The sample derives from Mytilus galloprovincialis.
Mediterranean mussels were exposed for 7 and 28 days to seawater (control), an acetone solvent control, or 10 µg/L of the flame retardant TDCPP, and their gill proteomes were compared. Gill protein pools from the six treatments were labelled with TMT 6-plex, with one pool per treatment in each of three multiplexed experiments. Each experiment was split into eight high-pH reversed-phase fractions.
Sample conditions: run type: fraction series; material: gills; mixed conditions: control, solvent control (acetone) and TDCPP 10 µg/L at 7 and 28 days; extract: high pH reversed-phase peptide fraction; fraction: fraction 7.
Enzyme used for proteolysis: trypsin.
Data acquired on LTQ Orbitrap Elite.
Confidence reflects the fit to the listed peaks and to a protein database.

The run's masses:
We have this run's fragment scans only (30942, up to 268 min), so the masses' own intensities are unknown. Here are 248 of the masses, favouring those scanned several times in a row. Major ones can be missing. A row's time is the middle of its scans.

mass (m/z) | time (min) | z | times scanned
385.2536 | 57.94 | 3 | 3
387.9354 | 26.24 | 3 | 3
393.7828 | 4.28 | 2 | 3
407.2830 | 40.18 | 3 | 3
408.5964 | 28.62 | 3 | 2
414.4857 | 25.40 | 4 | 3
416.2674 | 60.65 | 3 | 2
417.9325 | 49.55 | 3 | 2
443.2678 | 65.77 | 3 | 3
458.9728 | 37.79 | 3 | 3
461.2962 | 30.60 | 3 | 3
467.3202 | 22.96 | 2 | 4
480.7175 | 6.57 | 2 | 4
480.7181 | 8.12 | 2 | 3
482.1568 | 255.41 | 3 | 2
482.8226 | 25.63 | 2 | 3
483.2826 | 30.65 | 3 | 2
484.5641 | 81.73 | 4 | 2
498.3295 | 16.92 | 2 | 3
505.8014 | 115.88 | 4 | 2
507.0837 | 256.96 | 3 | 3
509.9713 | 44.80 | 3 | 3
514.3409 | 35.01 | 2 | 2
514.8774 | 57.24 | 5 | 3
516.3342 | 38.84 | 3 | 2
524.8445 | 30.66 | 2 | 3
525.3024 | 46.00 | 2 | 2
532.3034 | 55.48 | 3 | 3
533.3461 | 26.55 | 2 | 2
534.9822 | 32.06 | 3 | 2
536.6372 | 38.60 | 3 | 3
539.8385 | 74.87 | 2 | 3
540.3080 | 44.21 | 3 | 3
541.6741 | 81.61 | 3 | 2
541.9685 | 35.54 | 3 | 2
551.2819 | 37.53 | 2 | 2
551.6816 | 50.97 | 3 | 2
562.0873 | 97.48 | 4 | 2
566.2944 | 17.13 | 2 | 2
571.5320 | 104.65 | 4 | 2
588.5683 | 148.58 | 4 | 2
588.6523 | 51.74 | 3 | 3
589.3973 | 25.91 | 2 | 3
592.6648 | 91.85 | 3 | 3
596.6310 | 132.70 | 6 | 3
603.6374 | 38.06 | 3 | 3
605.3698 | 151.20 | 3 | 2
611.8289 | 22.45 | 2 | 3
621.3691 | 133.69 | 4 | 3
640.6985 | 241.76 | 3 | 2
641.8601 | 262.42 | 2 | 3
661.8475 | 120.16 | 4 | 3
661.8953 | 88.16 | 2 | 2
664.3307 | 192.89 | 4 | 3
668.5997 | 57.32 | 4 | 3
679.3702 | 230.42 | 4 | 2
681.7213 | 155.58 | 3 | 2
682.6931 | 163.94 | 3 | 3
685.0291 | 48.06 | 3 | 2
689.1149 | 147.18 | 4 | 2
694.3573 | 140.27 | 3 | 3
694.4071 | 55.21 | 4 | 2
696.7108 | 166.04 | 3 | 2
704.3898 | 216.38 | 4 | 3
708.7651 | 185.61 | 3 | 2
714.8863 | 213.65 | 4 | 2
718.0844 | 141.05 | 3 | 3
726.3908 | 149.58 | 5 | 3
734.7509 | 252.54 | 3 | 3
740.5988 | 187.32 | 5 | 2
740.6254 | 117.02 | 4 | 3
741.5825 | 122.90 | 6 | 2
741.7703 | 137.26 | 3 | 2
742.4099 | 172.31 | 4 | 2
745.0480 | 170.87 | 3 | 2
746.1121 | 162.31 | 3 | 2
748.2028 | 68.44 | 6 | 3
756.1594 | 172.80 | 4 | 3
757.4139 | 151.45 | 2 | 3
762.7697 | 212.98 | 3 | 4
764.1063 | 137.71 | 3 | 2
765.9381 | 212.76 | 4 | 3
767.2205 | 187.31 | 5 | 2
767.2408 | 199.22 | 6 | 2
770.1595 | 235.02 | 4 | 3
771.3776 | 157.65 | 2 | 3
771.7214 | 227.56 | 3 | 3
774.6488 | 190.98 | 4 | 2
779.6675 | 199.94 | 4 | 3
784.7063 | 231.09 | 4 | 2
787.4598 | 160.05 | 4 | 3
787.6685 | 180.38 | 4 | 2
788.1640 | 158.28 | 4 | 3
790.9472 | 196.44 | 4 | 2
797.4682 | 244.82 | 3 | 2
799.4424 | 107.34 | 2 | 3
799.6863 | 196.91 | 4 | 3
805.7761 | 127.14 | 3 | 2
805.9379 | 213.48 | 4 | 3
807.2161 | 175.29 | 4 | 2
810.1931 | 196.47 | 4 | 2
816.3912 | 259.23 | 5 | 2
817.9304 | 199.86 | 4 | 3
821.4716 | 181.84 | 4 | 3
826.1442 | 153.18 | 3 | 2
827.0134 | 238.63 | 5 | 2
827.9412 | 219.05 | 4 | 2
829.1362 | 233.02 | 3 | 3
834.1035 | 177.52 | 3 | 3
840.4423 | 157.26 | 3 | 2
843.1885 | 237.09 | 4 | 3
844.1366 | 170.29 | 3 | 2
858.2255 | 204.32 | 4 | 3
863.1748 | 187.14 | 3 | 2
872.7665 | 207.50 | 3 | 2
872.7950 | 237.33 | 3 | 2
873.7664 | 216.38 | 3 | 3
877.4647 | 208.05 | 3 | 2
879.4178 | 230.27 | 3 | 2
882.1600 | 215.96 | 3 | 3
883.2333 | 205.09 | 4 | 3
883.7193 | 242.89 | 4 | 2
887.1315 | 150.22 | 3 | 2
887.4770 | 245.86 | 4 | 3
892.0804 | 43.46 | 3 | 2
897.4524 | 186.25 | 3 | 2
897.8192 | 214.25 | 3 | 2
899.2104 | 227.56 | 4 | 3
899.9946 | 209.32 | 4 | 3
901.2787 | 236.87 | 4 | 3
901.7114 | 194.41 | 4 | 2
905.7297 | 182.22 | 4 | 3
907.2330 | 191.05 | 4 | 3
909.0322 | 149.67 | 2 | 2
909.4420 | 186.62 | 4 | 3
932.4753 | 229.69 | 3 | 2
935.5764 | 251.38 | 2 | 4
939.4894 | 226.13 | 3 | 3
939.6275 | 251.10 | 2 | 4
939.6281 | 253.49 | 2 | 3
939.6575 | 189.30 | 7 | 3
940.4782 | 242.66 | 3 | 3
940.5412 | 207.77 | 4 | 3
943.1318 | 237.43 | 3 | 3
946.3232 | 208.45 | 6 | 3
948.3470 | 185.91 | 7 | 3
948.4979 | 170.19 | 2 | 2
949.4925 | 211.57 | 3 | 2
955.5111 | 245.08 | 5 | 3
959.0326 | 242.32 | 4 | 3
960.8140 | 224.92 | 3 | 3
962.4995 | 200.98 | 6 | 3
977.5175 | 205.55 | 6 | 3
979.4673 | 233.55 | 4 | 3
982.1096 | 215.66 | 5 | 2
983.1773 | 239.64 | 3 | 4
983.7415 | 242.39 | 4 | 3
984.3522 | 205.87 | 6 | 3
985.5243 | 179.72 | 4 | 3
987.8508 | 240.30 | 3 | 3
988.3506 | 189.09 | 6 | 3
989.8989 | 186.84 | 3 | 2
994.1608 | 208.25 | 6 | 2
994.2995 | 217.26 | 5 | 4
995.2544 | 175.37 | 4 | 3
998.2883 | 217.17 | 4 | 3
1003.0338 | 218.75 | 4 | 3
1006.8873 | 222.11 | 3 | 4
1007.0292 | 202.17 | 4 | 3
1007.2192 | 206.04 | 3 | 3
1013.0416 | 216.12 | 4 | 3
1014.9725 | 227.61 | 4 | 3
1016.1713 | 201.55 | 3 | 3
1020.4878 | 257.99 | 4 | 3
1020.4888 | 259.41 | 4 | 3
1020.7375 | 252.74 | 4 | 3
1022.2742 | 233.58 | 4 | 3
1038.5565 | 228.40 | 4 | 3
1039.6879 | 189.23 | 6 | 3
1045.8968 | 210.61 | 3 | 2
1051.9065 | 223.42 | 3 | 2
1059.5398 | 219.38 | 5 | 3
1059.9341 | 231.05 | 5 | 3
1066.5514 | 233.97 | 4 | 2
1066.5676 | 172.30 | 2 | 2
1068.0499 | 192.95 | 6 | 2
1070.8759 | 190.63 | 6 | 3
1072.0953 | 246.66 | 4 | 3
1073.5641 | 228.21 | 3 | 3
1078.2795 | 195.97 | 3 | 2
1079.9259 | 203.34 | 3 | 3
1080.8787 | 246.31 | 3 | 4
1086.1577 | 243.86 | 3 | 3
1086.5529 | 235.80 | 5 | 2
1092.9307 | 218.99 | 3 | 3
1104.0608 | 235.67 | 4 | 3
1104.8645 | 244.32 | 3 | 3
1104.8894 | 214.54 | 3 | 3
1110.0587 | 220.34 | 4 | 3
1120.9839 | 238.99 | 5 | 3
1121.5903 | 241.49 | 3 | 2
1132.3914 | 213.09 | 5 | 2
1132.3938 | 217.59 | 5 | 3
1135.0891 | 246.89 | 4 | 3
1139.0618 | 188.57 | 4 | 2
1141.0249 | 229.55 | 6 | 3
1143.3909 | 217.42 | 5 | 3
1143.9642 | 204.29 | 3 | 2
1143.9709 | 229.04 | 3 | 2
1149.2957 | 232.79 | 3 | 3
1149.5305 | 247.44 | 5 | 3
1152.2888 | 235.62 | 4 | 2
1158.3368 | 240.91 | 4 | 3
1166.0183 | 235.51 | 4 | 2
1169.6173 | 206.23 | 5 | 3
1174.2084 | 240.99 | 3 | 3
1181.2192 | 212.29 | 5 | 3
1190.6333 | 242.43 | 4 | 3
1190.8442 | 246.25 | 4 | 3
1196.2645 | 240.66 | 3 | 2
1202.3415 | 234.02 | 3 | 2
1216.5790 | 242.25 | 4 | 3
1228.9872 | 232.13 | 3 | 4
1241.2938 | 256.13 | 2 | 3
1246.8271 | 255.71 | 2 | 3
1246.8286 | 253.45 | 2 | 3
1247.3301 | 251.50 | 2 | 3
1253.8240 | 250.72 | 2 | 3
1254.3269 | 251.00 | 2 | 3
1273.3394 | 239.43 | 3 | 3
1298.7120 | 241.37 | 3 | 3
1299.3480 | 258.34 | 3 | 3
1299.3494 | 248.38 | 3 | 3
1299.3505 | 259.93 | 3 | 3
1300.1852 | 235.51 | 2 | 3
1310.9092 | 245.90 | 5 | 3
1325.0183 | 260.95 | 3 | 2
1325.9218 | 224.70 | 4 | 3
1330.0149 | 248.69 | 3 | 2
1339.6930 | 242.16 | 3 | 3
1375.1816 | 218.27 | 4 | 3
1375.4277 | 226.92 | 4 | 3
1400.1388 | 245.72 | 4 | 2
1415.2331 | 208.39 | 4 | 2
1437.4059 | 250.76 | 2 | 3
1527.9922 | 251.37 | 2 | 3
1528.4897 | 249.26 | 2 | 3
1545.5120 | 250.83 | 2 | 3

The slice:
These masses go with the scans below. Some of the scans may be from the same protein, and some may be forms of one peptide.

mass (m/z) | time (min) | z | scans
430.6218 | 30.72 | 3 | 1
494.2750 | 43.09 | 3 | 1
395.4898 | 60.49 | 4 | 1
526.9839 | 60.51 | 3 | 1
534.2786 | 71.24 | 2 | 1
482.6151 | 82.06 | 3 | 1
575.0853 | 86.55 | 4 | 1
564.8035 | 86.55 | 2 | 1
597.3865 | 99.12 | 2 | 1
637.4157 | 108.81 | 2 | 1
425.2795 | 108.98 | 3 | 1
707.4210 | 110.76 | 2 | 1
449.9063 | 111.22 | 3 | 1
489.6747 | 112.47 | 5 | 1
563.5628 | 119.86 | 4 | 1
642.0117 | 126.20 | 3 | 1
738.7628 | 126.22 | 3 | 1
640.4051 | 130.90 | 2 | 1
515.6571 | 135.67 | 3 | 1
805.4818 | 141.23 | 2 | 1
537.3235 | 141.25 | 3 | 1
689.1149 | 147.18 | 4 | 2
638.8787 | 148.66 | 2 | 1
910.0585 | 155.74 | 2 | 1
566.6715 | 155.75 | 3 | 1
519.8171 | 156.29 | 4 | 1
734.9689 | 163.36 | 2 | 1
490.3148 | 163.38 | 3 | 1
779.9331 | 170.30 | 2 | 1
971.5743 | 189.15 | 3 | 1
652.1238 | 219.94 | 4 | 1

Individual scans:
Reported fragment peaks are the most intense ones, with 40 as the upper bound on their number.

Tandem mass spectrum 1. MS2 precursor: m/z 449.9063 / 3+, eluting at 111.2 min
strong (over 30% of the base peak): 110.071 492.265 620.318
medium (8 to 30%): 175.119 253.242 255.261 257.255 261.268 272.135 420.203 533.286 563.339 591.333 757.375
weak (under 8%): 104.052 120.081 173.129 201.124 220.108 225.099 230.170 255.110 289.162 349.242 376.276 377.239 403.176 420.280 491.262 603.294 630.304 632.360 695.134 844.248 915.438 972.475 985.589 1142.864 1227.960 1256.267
Peptide call: [TMT6plex]-FDVHSIMNR (99%)
Protein: Wiskott-Aldrich syndrome protein family member (MGAL_10B027900, A0A8B6DZU2)
Fragment matches: 175.119 is y1, 289.162 is y2, 420.203 is y3, 533.286 is y4, 620.318 is y5, 757.375 is y6, 377.239 is b1, 492.265 is b2, 591.333 is b3, 272.135 is y2-NH3, 403.176 is y3-NH3, 603.294 is y5-NH3, 349.242 is a1, 563.339 is a3, 173.129 is int SI-CO, 201.124 is int SI, 225.099 is int HS, 104.052 is imm(M), 110.071 is imm(H), 120.081 is imm(F), 230.170 is tag ion

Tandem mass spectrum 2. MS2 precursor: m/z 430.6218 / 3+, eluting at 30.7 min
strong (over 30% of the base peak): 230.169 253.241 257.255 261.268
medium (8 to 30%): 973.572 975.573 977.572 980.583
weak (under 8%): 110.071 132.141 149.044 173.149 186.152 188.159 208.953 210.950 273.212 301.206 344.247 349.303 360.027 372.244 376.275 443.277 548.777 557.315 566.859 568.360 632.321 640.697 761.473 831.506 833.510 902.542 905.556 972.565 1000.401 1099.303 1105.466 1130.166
Peptide call: [TMT6plex]-AAAGGK[TMT6plex]K[TMT6plex] (90%)
Protein: Poly [ADP-ribose] polymerase (MGAL_10B072802, A0A8B6CNC1)
Fragment matches: 376.275 is y1, 301.206 is b1, 372.244 is b2, 443.277 is b3, 557.315 is b5, 273.212 is a1, 344.247 is a2, 230.169 is tag ion

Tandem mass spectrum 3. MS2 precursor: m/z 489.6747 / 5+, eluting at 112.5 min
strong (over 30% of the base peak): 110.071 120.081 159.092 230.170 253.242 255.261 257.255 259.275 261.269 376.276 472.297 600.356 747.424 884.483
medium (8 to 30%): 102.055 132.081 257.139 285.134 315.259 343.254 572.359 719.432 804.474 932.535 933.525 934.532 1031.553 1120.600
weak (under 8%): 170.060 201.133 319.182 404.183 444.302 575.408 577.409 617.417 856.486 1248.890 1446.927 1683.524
Peptide call: [TMT6plex]-LEQFHFHWGANDK[TMT6plex]K[TMT6plex] (99%)
Protein: Carbonic anhydrase (MGAL_10B056344, A0A8B6EJ38)
Fragment matches: 376.276 is y1, 343.254 is b1, 472.297 is b2, 600.356 is b3, 747.424 is b4, 884.483 is b5, 1031.553 is b6, 315.259 is a1, 444.302 is a2, 572.359 is a3, 719.432 is a4, 856.486 is a5, 257.139 is int FH-CO, 285.134 is int FH, 102.055 is imm(E), 110.071 is imm(H), 120.081 is imm(F), 159.092 is imm(W), 230.170 is tag ion

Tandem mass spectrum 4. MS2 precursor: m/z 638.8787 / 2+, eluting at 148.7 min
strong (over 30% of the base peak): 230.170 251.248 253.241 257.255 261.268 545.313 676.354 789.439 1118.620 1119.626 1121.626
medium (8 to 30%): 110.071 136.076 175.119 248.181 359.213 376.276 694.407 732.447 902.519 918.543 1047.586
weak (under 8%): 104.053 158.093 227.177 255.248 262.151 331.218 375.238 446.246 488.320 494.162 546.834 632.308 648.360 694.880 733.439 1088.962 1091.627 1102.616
Peptide call: [TMT6plex]-ESVMILLSR (99%)
Protein: Sepiapterin reductase (MGAL_10B085214, A0A8B6H4Y6)
Fragment matches: 175.119 is y1, 262.151 is y2, 375.238 is y3, 488.320 is y4, 732.447 is y6, 918.543 is y8, 359.213 is b1, 446.246 is b2, 545.313 is b3, 676.354 is b4, 789.439 is b5, 902.519 is b6, 158.093 is y1-NH3, 331.218 is a1, 648.360 is a4, 104.053 is imm(M), 230.170 is tag ion

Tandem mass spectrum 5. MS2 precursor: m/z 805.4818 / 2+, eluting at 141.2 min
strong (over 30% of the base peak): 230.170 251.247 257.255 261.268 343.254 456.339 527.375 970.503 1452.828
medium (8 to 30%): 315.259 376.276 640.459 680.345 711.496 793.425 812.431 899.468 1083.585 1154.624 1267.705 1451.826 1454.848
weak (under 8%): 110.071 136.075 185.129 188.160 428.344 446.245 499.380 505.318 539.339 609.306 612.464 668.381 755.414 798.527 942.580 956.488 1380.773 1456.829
Peptide call: [TMT6plex]-ILAIASGSYEK[TMT6plex] (99%)
Protein: Programmed cell death 6-interacting protein (MGAL_10B068196, A0A8B6D9E3)
Fragment matches: 376.276 is y1, 505.318 is y2, 668.381 is y3, 755.414 is y4, 812.431 is y5, 899.468 is y6, 970.503 is y7, 1083.585 is y8, 1154.624 is y9, 1267.705 is y10, 343.254 is b1, 456.339 is b2, 527.375 is b3, 640.459 is b4, 711.496 is b5, 798.527 is b6, 942.580 is b8, 315.259 is a1, 428.344 is a2, 499.380 is a3, 612.464 is a4, 185.129 is int LA, 136.075 is imm(Y), 230.170 is tag ion

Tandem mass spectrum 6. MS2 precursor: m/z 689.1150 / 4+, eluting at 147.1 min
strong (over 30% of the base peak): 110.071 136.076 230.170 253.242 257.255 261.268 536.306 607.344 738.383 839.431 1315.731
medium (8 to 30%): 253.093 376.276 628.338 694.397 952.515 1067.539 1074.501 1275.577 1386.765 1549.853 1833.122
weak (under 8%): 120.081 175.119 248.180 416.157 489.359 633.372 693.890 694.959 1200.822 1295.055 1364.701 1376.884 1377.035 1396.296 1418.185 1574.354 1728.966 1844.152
Peptide call: [TMT6plex]-K[TMT6plex]LGQWEDAYHDLTMAC[Carbamidomethyl]K[TMT6plex] (99%)
Protein: Suppressor of tumorigenicity protein 13 (MGAL_10B089954, A0A8B6DGK3)
Fragment matches: 376.276 is y1, 536.306 is y2, 607.344 is y3, 738.383 is y4, 839.431 is y5, 952.515 is y6, 1067.539 is y7, 1315.731 is b7, 1386.765 is b8, 693.890 is b8^2+, 1549.853 is b9, 253.093 is int HD, 416.157 is int YHD, 110.071 is imm(H), 136.076 is imm(Y), 230.170 is tag ion

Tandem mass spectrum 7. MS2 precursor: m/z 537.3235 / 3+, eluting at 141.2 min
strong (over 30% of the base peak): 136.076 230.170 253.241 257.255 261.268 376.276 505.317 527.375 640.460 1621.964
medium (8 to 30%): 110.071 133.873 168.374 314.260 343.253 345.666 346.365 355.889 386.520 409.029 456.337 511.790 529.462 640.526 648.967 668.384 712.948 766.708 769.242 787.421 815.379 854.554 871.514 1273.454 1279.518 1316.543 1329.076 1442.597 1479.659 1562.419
The same neutral mass as scan 5, in a different charge state and at about the same time. The peaks in common include scan 5's b1, b2, b3, b4, y1, y2 and y3.
Peptide call: [TMT6plex]-ILAIASGSYEK[TMT6plex] (99%)
Protein: Programmed cell death 6-interacting protein (MGAL_10B068196, A0A8B6D9E3)
Fragment matches: 376.276 is y1, 505.317 is y2, 668.384 is y3, 343.253 is b1, 456.337 is b2, 527.375 is b3, 640.460 is b4, 136.076 is imm(Y), 230.170 is tag ion

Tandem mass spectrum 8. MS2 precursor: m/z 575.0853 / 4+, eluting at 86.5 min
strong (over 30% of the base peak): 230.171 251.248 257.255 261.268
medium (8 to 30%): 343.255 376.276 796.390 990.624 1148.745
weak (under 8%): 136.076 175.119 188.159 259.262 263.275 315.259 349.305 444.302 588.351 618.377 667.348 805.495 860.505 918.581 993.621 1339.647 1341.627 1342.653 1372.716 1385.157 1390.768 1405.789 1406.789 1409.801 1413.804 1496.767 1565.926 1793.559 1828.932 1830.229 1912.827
Peptide call: [TMT6plex]-LTK[TMT6plex]PMK[TMT6plex]DEC[Carbamidomethyl]MK[TMT6plex] (90%)
Protein: Programmed cell death 6-interacting protein (MGAL_10B068196, A0A8B6D9E3)
Fragment matches: 376.276 is y1, 667.348 is y3, 796.390 is y4, 1496.767 is y8, 343.255 is b1, 444.302 is b2, 315.259 is a1, 230.171 is tag ion

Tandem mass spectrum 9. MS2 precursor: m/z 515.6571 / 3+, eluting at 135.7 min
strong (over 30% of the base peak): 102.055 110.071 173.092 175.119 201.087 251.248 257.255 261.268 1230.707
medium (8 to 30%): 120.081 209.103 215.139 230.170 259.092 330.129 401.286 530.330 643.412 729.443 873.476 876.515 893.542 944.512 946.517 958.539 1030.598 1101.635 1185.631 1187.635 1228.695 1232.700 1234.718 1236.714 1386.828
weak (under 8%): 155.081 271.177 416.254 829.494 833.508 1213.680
Peptide call: [TMT6plex]-K[TMT6plex]EWIEILR (90%)
Protein: Tyrosine-protein kinase (MGAL_10B061518, A0A8B6GTZ4)
Fragment matches: 175.119 is y1, 401.286 is y3, 530.330 is y4, 643.412 is y5, 829.494 is y6, 958.539 is y7, 271.177 is y2-NH3, 102.055 is imm(E), 230.170 is tag ion

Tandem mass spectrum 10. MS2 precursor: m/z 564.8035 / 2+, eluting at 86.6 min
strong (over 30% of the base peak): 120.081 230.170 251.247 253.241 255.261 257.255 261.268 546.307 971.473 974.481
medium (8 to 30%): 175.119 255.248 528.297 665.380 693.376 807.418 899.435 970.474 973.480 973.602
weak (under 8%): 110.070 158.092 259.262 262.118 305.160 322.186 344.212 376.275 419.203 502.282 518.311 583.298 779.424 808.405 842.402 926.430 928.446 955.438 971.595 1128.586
Peptide call: [TMT6plex]-GGTTFNFR (99%)
Protein: Programmed cell death 6-interacting protein (MGAL_10B068196, A0A8B6D9E3)
Fragment matches: 175.119 is y1, 322.186 is y2, 583.298 is y4, 344.212 is b2, 546.307 is b4, 693.376 is b5, 807.418 is b6, 158.092 is y1-NH3, 305.160 is y2-NH3, 419.203 is y3-NH3, 528.297 is b4-H2O, 518.311 is a4, 665.380 is a5, 779.424 is a6, 120.081 is imm(F), 230.170 is tag ion

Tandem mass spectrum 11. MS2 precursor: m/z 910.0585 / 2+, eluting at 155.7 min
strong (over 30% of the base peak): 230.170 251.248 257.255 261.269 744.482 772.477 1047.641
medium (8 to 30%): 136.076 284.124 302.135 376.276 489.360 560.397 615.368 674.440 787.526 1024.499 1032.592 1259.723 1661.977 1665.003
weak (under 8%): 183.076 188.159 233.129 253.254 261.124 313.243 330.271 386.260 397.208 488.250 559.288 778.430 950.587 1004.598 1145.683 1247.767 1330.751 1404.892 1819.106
Peptide call: [Acetyl]-SATLK[TMT6plex]PYLNAIK[TMT6plex] (99%)
Protein: Actin-related protein 2/3 complex subunit 4 (MGAL_10B047496, A0A8B6DGJ7)
Fragment matches: 376.276 is y1, 489.360 is y2, 560.397 is y3, 674.440 is y4, 787.526 is y5, 950.587 is y6, 1047.641 is y7, 1404.892 is y8, 302.135 is b3, 772.477 is b5, 1032.592 is b7, 1145.683 is b8, 1259.723 is b9, 1330.751 is b10, 183.076 is b2-H2O, 284.124 is b3-H2O, 397.208 is b4-H2O, 744.482 is a5, 1004.598 is a7, 1819.106 is p, 488.250 is int PYLN, 559.288 is int PYLNA, 136.076 is imm(Y), 230.170 is tag ion

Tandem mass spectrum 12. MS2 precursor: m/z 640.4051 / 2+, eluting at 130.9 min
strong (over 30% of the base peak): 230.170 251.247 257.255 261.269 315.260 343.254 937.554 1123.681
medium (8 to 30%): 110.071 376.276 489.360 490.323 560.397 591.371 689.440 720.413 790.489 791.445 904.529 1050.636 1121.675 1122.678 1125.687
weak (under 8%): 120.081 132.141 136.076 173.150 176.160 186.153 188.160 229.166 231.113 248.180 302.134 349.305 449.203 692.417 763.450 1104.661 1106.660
Peptide call: [TMT6plex]-IFTEAIK[TMT6plex] (98%)
Protein: Suppressor of tumorigenicity protein 13 (MGAL_10B089954, A0A8B6DGK3)
Fragment matches: 376.276 is y1, 489.360 is y2, 560.397 is y3, 689.440 is y4, 790.489 is y5, 937.554 is y6, 343.254 is b1, 490.323 is b2, 591.371 is b3, 720.413 is b4, 791.445 is b5, 904.529 is b6, 315.260 is a1, 692.417 is a4, 763.450 is a5, 302.134 is int TEA, 449.203 is int FTEA, 120.081 is imm(F), 230.170 is tag ion

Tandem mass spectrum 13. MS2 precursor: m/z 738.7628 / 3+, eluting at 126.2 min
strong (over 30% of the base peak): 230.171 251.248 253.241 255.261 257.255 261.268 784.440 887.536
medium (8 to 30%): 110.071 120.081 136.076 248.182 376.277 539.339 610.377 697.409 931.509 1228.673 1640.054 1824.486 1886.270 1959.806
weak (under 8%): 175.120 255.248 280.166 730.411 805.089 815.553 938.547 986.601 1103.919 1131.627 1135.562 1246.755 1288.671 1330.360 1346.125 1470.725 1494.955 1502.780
Peptide call: [TMT6plex]-K[TMT6plex]QGDVPSLFSSAYK[TMT6plex] (99%)
Protein: Nuclear pore complex protein Nup98-Nup96 (MGAL_10B024820, A0A8B6DUI3)
Fragment matches: 376.277 is y1, 539.339 is y2, 610.377 is y3, 697.409 is y4, 784.440 is y5, 931.509 is y6, 1131.627 is y8, 1228.673 is y9, 887.536 is b4, 986.601 is b5, 120.081 is imm(F), 136.076 is imm(Y), 230.171 is tag ion

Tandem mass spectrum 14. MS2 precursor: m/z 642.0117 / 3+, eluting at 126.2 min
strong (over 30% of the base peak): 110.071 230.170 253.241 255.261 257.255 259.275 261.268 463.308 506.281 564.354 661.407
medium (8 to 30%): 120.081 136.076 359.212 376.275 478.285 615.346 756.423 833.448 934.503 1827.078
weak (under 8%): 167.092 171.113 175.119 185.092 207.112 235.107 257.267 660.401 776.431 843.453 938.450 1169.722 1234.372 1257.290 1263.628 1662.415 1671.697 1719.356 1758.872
Peptide call: [TMT6plex]-EFHLSFTGDPTSK[TMT6plex] (99%)
Protein: Template-activating factor I (MGAL_10B050557, A0A8B6DC85)
Fragment matches: 376.275 is y1, 463.308 is y2, 564.354 is y3, 661.407 is y4, 776.431 is y5, 833.448 is y6, 934.503 is y7, 359.212 is b1, 506.281 is b2, 756.423 is b4, 843.453 is b5, 1263.628 is b9, 478.285 is a2, 615.346 is a3, 207.112 is int SF-CO, 235.107 is int SF, 110.071 is imm(H), 120.081 is imm(F), 230.170 is tag ion

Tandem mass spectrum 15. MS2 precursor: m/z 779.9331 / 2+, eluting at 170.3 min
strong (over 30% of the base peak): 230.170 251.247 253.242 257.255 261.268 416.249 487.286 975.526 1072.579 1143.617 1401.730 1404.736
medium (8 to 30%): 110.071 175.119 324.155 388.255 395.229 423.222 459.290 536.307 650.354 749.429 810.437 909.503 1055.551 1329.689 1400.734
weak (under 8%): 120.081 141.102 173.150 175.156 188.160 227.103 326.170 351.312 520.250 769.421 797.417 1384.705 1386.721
Peptide call: [TMT6plex]-WAPPEVLNFTR (99%)
Protein: Tyrosine-protein kinase (MGAL_10B061518, A0A8B6GTZ4)
Fragment matches: 175.119 is y1, 749.429 is y6, 975.526 is y8, 1072.579 is y9, 1143.617 is y10, 416.249 is b1, 487.286 is b2, 810.437 is b5, 909.503 is b6, 520.250 is y4-NH3, 1055.551 is y9-NH3, 388.255 is a1, 459.290 is a2, 227.103 is int PE, 324.155 is int PPE, 326.170 is int PEV, 423.222 is int PPEV, 536.307 is int PPEVL, 650.354 is int PPEVLN, 120.081 is imm(F), 230.170 is tag ion

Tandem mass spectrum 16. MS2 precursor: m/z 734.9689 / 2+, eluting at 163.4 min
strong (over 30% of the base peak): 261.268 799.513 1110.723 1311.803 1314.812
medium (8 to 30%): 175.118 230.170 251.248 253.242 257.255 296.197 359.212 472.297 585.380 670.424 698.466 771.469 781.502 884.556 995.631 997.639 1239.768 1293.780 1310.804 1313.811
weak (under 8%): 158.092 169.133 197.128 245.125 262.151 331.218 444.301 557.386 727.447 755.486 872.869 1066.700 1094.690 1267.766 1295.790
Peptide call: [TMT6plex]-ELLLTPVVISR (99%)
Protein: Actin-related protein 2/3 complex subunit 4 (MGAL_10B047496, A0A8B6DGJ7)
Fragment matches: 175.118 is y1, 262.151 is y2, 670.424 is y6, 771.469 is y7, 884.556 is y8, 997.639 is y9, 1110.723 is y10, 359.212 is b1, 472.297 is b2, 585.380 is b3, 698.466 is b4, 799.513 is b5, 995.631 is b7, 158.092 is y1-NH3, 245.125 is y2-NH3, 781.502 is b5-H2O, 331.218 is a1, 444.301 is a2, 557.386 is a3, 169.133 is int PV-CO, 197.128 is int PV, 296.197 is int PVV, 230.170 is tag ion

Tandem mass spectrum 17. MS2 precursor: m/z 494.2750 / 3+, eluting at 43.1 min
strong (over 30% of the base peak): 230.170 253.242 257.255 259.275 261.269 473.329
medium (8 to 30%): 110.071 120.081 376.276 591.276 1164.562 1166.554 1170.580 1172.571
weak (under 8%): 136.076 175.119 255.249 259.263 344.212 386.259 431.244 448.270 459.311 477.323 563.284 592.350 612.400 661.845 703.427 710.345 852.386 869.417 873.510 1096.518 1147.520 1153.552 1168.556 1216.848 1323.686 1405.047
Peptide call: [TMT6plex]-NSC[Carbamidomethyl]FNRPK[TMT6plex] (99%)
Protein: a variant or close relative of Uncharacterized protein (MGAL_10B015990, A0A8B6BZF5)
Fragment matches: 376.276 is y1, 473.329 is y2, 344.212 is b1, 431.244 is b2, 591.276 is b3, 852.386 is b5, 612.400 is y3-NH3, 873.510 is y5-NH3, 563.284 is a3, 120.081 is imm(F), 230.170 is tag ion

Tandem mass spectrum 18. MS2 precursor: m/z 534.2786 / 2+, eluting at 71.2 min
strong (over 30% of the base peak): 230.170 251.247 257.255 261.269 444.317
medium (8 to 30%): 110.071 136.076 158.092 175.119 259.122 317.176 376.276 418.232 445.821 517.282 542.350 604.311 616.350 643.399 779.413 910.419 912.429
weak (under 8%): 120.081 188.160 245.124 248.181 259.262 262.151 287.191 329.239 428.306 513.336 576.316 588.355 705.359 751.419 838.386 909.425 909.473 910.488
Peptide call: [TMT6plex]-GMWTTSR (90%)
Protein: Uncharacterized protein (MGAL_10B000006, A0A8B6EA83)
Fragment matches: 175.119 is y1, 262.151 is y2, 287.191 is b1, 418.232 is b2, 604.311 is b3, 705.359 is b4, 158.092 is y1-NH3, 245.124 is y2-NH3, 576.316 is a3, 230.170 is tag ion

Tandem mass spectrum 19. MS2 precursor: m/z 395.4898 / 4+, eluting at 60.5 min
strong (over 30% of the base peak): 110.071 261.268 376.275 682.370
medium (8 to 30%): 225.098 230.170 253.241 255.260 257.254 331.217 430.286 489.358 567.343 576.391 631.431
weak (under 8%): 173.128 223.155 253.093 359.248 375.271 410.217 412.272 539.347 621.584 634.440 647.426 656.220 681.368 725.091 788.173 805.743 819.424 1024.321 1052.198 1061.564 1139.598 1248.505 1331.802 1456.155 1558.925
Peptide call: [TMT6plex]-TVHDHIASLK[TMT6plex] (99%)
Protein: Poly [ADP-ribose] polymerase (MGAL_10B072802, A0A8B6CNC1)
Fragment matches: 376.275 is y1, 489.358 is y2, 576.391 is y3, 647.426 is y4, 331.217 is b1, 430.286 is b2, 567.343 is b3, 682.370 is b4, 819.424 is b5, 410.217 is b5^2+, 359.248 is y1-NH3, 412.272 is b2-H2O, 539.347 is a3, 225.098 is int HD-CO, 253.093 is int HD, 110.071 is imm(H), 230.170 is tag ion

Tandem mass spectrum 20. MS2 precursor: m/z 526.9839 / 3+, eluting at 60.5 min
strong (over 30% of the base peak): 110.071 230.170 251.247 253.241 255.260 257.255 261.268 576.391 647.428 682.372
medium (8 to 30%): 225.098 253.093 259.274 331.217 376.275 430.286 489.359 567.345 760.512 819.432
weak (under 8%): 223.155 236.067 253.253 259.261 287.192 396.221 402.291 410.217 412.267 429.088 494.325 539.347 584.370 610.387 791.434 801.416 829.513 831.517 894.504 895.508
The same neutral mass as scan 19, at another charge and at about the same time. Shared peaks include scan 19's b3, b4, b5, b5^2+, y1, y2, y3 and y4.
Peptide call: [TMT6plex]-TVHDHIASLK[TMT6plex] (99%)
Protein: Poly [ADP-ribose] polymerase (MGAL_10B072802, A0A8B6CNC1)
Fragment matches: 376.275 is y1, 489.359 is y2, 576.391 is y3, 647.428 is y4, 760.512 is y5, 331.217 is b1, 430.286 is b2, 567.345 is b3, 682.372 is b4, 819.432 is b5, 410.217 is b5^2+, 801.416 is b5-H2O, 402.291 is a2, 539.347 is a3, 791.434 is a5, 225.098 is int HD-CO, 253.093 is int HD, 110.071 is imm(H), 230.170 is tag ion

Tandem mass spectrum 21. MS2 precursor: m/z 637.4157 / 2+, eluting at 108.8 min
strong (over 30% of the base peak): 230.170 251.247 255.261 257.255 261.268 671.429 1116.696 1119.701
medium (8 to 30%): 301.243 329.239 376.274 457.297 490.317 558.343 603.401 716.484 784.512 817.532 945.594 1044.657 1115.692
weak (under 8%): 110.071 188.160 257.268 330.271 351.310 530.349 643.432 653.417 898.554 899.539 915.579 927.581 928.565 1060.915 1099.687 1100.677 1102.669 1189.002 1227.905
Peptide call: [TMT6plex]-VQTLINK[TMT6plex] (99%)
Protein: Suppressor of tumorigenicity protein 13 (MGAL_10B089954, A0A8B6DGK3)
Fragment matches: 376.274 is y1, 490.317 is y2, 603.401 is y3, 716.484 is y4, 817.532 is y5, 945.594 is y6, 329.239 is b1, 457.297 is b2, 558.343 is b3, 671.429 is b4, 784.512 is b5, 898.554 is b6, 927.581 is y6-H2O, 928.565 is y6-NH3, 653.417 is b4-H2O, 301.243 is a1, 530.349 is a3, 643.432 is a4, 230.170 is tag ion

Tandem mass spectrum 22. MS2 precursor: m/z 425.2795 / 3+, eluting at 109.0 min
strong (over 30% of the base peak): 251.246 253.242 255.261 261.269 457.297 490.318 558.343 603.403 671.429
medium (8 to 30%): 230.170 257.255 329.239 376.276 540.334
Same neutral mass as scan 21, at another charge and at about the same time. Shared peaks include that scan's b1, b2, b3, b4, y1, y2 and y3.
Peptide call: [TMT6plex]-VQTLINK[TMT6plex] (99%)
Protein: Suppressor of tumorigenicity protein 13 (MGAL_10B089954, A0A8B6DGK3)
Fragment matches: 376.276 is y1, 490.318 is y2, 603.403 is y3, 329.239 is b1, 457.297 is b2, 558.343 is b3, 671.429 is b4, 540.334 is b3-H2O, 230.170 is tag ion

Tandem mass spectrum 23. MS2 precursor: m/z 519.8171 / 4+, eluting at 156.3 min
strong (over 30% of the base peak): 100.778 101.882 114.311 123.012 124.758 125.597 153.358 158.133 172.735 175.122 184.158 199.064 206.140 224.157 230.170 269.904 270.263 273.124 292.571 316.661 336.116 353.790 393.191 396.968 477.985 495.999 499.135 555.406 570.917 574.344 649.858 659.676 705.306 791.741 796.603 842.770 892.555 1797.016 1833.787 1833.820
Peptide call: unassigned

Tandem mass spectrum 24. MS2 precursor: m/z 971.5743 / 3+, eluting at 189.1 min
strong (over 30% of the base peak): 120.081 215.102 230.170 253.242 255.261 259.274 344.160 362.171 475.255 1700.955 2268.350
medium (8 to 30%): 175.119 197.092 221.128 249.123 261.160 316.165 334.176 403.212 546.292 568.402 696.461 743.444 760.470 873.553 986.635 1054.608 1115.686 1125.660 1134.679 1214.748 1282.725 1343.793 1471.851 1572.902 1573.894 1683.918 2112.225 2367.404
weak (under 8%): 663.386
Peptide call: [Acetyl]-ATFLAVPLK[TMT6plex]QTQEVELIK[TMT6plex]PMR (99%)
Protein: Programmed cell death 6-interacting protein (MGAL_10B068196, A0A8B6D9E3)
Fragment matches: 175.119 is y1, 403.212 is y3, 760.470 is y4, 873.553 is y5, 986.635 is y6, 1115.686 is y7, 1214.748 is y8, 1343.793 is y9, 1471.851 is y10, 1572.902 is y11, 1700.955 is y12, 2268.350 is y15, 1134.679 is y15^2+, 2367.404 is y16, 215.102 is b2, 362.171 is b3, 475.255 is b4, 546.292 is b5, 743.444 is y4-NH3, 1683.918 is y12-NH3, 197.092 is b2-H2O, 344.160 is b3-H2O, 334.176 is a3, 221.128 is int TF-CO, 249.123 is int TF, 261.160 is int FL, 568.402 is int PLK[TMT6plex], 696.461 is int PLK[TMT6plex]Q, 120.081 is imm(F), 230.170 is tag ion, 1573.894 is y11 M+1

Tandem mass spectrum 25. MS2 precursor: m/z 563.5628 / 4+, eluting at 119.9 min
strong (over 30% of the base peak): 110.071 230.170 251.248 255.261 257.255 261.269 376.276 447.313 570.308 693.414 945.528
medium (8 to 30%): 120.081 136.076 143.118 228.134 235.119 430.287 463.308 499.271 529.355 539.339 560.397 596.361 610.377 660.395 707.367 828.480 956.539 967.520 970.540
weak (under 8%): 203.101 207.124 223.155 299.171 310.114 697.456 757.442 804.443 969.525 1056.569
Peptide call: [TMT6plex]-SLVMIGDHLPHEPGYK[TMT6plex] (99%)
Protein: a variant or close relative of VWFA domain-containing protein (MGAL_10B022924, A0A8B6HIP6)
Fragment matches: 376.276 is y1, 539.339 is y2, 596.361 is y3, 693.414 is y4, 1056.569 is y7, 430.287 is b2, 529.355 is b3, 660.395 is b4, 945.528 is b7, 804.443 is y5-H2O, 310.114 is int GDH, 110.071 is imm(H), 136.076 is imm(Y), 230.170 is tag ion

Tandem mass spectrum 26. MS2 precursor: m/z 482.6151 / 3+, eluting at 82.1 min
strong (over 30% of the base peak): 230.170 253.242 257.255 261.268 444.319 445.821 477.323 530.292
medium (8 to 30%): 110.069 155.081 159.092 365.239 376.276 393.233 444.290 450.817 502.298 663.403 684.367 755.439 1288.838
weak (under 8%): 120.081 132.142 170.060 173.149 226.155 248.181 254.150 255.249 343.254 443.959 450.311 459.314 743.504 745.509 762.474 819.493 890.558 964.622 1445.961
Peptide call: [TMT6plex]-YHPGVWTK[TMT6plex] (99%)
Protein: Tyrosine-protein kinase (MGAL_10B061518, A0A8B6GTZ4)
Fragment matches: 376.276 is y1, 477.323 is y2, 663.403 is y3, 762.474 is y4, 819.493 is y5, 393.233 is b1, 530.292 is b2, 684.367 is b4, 459.314 is y2-H2O, 365.239 is a1, 502.298 is a2, 254.150 is int PGV, 110.069 is imm(H), 159.092 is imm(W), 230.170 is tag ion

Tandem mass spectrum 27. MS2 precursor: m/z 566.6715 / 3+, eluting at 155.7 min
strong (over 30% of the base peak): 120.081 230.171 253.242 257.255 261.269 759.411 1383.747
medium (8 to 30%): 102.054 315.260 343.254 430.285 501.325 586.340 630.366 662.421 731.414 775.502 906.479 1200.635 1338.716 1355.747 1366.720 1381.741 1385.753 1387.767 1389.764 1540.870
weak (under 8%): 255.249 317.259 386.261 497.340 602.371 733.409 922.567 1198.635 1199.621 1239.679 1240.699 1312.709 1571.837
Peptide call: [TMT6plex]-LSAEEFLK[TMT6plex]RF (99%)
Protein: Actin-related protein 2/3 complex subunit 4 (MGAL_10B047496, A0A8B6DGJ7)
Fragment matches: 1355.747 is y9, 343.254 is b1, 430.285 is b2, 501.325 is b3, 630.366 is b4, 759.411 is b5, 906.479 is b6, 662.421 is y3-NH3, 775.502 is y4-NH3, 922.567 is y5-NH3, 1338.716 is y9-NH3, 315.260 is a1, 602.371 is a4, 731.414 is a5, 102.054 is imm(E), 120.081 is imm(F), 230.171 is tag ion

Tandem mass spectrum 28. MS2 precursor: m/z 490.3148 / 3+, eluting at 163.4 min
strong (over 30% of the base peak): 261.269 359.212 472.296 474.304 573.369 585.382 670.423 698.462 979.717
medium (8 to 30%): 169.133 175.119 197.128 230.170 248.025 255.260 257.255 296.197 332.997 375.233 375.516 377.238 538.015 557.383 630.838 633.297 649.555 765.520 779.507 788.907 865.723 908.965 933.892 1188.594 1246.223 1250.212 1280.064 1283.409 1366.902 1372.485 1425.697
The same neutral mass as scan 16, in a different charge state and at about the same time. Recurring here: scan 16's b1, b2, b3, b4, y1 and y6.
Peptide call: [TMT6plex]-ELLLTPVVISR (99%)
Protein: Actin-related protein 2/3 complex subunit 4 (MGAL_10B047496, A0A8B6DGJ7)
Fragment matches: 175.119 is y1, 375.233 is y3, 474.304 is y4, 573.369 is y5, 670.423 is y6, 359.212 is b1, 472.296 is b2, 585.382 is b3, 698.462 is b4, 377.238 is y7-H2O^2+, 557.383 is a3, 169.133 is int PV-CO, 197.128 is int PV, 296.197 is int PVV, 230.170 is tag ion

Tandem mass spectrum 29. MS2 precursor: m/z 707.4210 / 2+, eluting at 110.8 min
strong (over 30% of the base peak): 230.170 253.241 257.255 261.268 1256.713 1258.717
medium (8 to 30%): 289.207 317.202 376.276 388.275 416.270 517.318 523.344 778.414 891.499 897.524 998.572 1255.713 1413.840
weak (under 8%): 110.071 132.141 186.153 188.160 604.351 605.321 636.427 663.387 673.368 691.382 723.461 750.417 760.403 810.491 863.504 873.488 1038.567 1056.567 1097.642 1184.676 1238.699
Peptide call: [TMT6plex]-SVTSSSLFK[TMT6plex] (99%)
Protein: VWFA domain-containing protein (MGAL_10B022924, A0A8B6HIP6)
Fragment matches: 376.276 is y1, 523.344 is y2, 636.427 is y3, 723.461 is y4, 810.491 is y5, 897.524 is y6, 998.572 is y7, 1097.642 is y8, 317.202 is b1, 416.270 is b2, 517.318 is b3, 604.351 is b4, 691.382 is b5, 778.414 is b6, 891.499 is b7, 1038.567 is b8, 673.368 is b5-H2O, 760.403 is b6-H2O, 873.488 is b7-H2O, 289.207 is a1, 388.275 is a2, 663.387 is a5, 750.417 is a6, 863.504 is a7, 1413.840 is p, 230.170 is tag ion

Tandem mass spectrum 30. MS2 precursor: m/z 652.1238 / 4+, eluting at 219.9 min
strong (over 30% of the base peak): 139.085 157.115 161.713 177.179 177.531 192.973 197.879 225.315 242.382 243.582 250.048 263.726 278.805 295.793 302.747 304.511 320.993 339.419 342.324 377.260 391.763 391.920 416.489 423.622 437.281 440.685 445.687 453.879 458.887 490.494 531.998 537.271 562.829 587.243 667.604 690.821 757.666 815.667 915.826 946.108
Peptide call: unidentified

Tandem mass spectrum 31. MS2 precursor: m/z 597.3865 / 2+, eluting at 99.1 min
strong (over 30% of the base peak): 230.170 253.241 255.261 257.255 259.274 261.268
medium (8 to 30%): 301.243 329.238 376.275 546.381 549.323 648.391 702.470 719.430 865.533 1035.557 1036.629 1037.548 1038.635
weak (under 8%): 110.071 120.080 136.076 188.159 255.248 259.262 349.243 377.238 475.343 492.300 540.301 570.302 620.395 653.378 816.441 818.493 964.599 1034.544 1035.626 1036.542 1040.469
Peptide call: [TMT6plex]-VYGVAVK[TMT6plex] (90%)
Protein: VWFA domain-containing protein (MGAL_10B022924, A0A8B6HIP6)
Fragment matches: 376.275 is y1, 475.343 is y2, 546.381 is y3, 702.470 is y5, 865.533 is y6, 329.238 is b1, 492.300 is b2, 549.323 is b3, 648.391 is b4, 719.430 is b5, 818.493 is b6, 301.243 is a1, 620.395 is a4, 136.076 is imm(Y), 230.170 is tag ion

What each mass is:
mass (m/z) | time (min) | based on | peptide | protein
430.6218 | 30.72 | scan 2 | [TMT6plex]-AAAGGK[TMT6plex]K[TMT6plex] | Poly [ADP-ribose] polymerase (A0A8B6CNC1)
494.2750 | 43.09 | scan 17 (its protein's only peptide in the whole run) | [TMT6plex]-NSC[Carbamidomethyl]FNRPK[TMT6plex] | a variant or close relative of Uncharacterized protein (A0A8B6BZF5) (rests on one peptide)
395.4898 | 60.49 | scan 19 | [TMT6plex]-TVHDHIASLK[TMT6plex] | Poly [ADP-ribose] polymerase (A0A8B6CNC1)
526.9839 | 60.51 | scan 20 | [TMT6plex]-TVHDHIASLK[TMT6plex] | Poly [ADP-ribose] polymerase (A0A8B6CNC1)
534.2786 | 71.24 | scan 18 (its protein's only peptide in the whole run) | [TMT6plex]-GMWTTSR | Uncharacterized protein (A0A8B6EA83) (rests on one peptide)
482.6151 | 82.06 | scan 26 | [TMT6plex]-YHPGVWTK[TMT6plex] | Tyrosine-protein kinase (A0A8B6GTZ4)
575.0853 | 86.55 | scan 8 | [TMT6plex]-LTK[TMT6plex]PMK[TMT6plex]DEC[Carbamidomethyl]MK[TMT6plex] | Programmed cell death 6-interacting protein (A0A8B6D9E3)
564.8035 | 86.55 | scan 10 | [TMT6plex]-GGTTFNFR | Programmed cell death 6-interacting protein (A0A8B6D9E3)
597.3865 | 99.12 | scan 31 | [TMT6plex]-VYGVAVK[TMT6plex] | VWFA domain-containing protein (A0A8B6HIP6)
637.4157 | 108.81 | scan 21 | [TMT6plex]-VQTLINK[TMT6plex] | Suppressor of tumorigenicity protein 13 (A0A8B6DGK3)
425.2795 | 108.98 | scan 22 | [TMT6plex]-VQTLINK[TMT6plex] | Suppressor of tumorigenicity protein 13 (A0A8B6DGK3)
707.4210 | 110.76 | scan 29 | [TMT6plex]-SVTSSSLFK[TMT6plex] | VWFA domain-containing protein (A0A8B6HIP6)
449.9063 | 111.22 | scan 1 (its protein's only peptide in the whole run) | [TMT6plex]-FDVHSIMNR | Wiskott-Aldrich syndrome protein family member (A0A8B6DZU2) (rests on one peptide)
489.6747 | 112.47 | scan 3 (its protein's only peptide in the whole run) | [TMT6plex]-LEQFHFHWGANDK[TMT6plex]K[TMT6plex] | Carbonic anhydrase (A0A8B6EJ38) (rests on one peptide)
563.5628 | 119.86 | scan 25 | [TMT6plex]-SLVMIGDHLPHEPGYK[TMT6plex] | a variant or close relative of VWFA domain-containing protein (A0A8B6HIP6)
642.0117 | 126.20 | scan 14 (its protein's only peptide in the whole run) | [TMT6plex]-EFHLSFTGDPTSK[TMT6plex] | Template-activating factor I (A0A8B6DC85) (rests on one peptide)
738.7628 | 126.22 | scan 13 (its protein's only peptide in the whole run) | [TMT6plex]-K[TMT6plex]QGDVPSLFSSAYK[TMT6plex] | Nuclear pore complex protein Nup98-Nup96 (A0A8B6DUI3) (rests on one peptide)
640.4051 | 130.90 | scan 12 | [TMT6plex]-IFTEAIK[TMT6plex] | Suppressor of tumorigenicity protein 13 (A0A8B6DGK3)
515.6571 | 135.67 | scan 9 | [TMT6plex]-K[TMT6plex]EWIEILR | Tyrosine-protein kinase (A0A8B6GTZ4)
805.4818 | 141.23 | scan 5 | [TMT6plex]-ILAIASGSYEK[TMT6plex] | Programmed cell death 6-interacting protein (A0A8B6D9E3)
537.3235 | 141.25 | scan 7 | [TMT6plex]-ILAIASGSYEK[TMT6plex] | Programmed cell death 6-interacting protein (A0A8B6D9E3)
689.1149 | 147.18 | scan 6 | [TMT6plex]-K[TMT6plex]LGQWEDAYHDLTMAC[Carbamidomethyl]K[TMT6plex] | Suppressor of tumorigenicity protein 13 (A0A8B6DGK3)
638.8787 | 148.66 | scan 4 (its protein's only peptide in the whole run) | [TMT6plex]-ESVMILLSR | Sepiapterin reductase (A0A8B6H4Y6) (rests on one peptide)
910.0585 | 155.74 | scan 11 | [Acetyl]-SATLK[TMT6plex]PYLNAIK[TMT6plex] | Actin-related protein 2/3 complex subunit 4 (A0A8B6DGJ7)
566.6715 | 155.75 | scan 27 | [TMT6plex]-LSAEEFLK[TMT6plex]RF | Actin-related protein 2/3 complex subunit 4 (A0A8B6DGJ7)
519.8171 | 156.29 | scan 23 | not assigned | -
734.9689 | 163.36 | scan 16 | [TMT6plex]-ELLLTPVVISR | Actin-related protein 2/3 complex subunit 4 (A0A8B6DGJ7)
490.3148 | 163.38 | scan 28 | [TMT6plex]-ELLLTPVVISR | Actin-related protein 2/3 complex subunit 4 (A0A8B6DGJ7)
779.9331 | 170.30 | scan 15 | [TMT6plex]-WAPPEVLNFTR | Tyrosine-protein kinase (A0A8B6GTZ4)
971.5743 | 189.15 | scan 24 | [Acetyl]-ATFLAVPLK[TMT6plex]QTQEVELIK[TMT6plex]PMR | Programmed cell death 6-interacting protein (A0A8B6D9E3)
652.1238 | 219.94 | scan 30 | not assigned | -

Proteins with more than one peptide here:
- Scans 2, 19 and 20: 2 peptides of Poly [ADP-ribose] polymerase (MGAL_10B072802, A0A8B6CNC1). These scans cover residues 11-17 and 29-38 of its 528 residues.
- Scans 5, 7, 8, 10 and 24: 4 peptides of Programmed cell death 6-interacting protein (MGAL_10B068196, A0A8B6D9E3). These scans cover residues 2-22, 108-118, 292-299 and 487-497 of its 883 residues.
- Scans 6, 12, 21 and 22: 3 peptides of Suppressor of tumorigenicity protein 13 (MGAL_10B089954, A0A8B6DGK3). These scans cover residues 137-143, 195-211 and 399-405 of its 416 residues.
- Scans 9, 15 and 26: 3 peptides of Tyrosine-protein kinase (MGAL_10B061518, A0A8B6GTZ4). These scans cover residues 101-108, 122-129 and 541-551 of its 645 residues.
- Scans 11, 16, 27 and 28: 3 peptides of Actin-related protein 2/3 complex subunit 4 (MGAL_10B047496, A0A8B6DGJ7). These scans cover residues 7-18, 50-60 and 164-173 of its 173 residues.
- Scans 25, 29 and 31: 3 peptides of VWFA domain-containing protein (MGAL_10B022924, A0A8B6HIP6) or of its close relatives.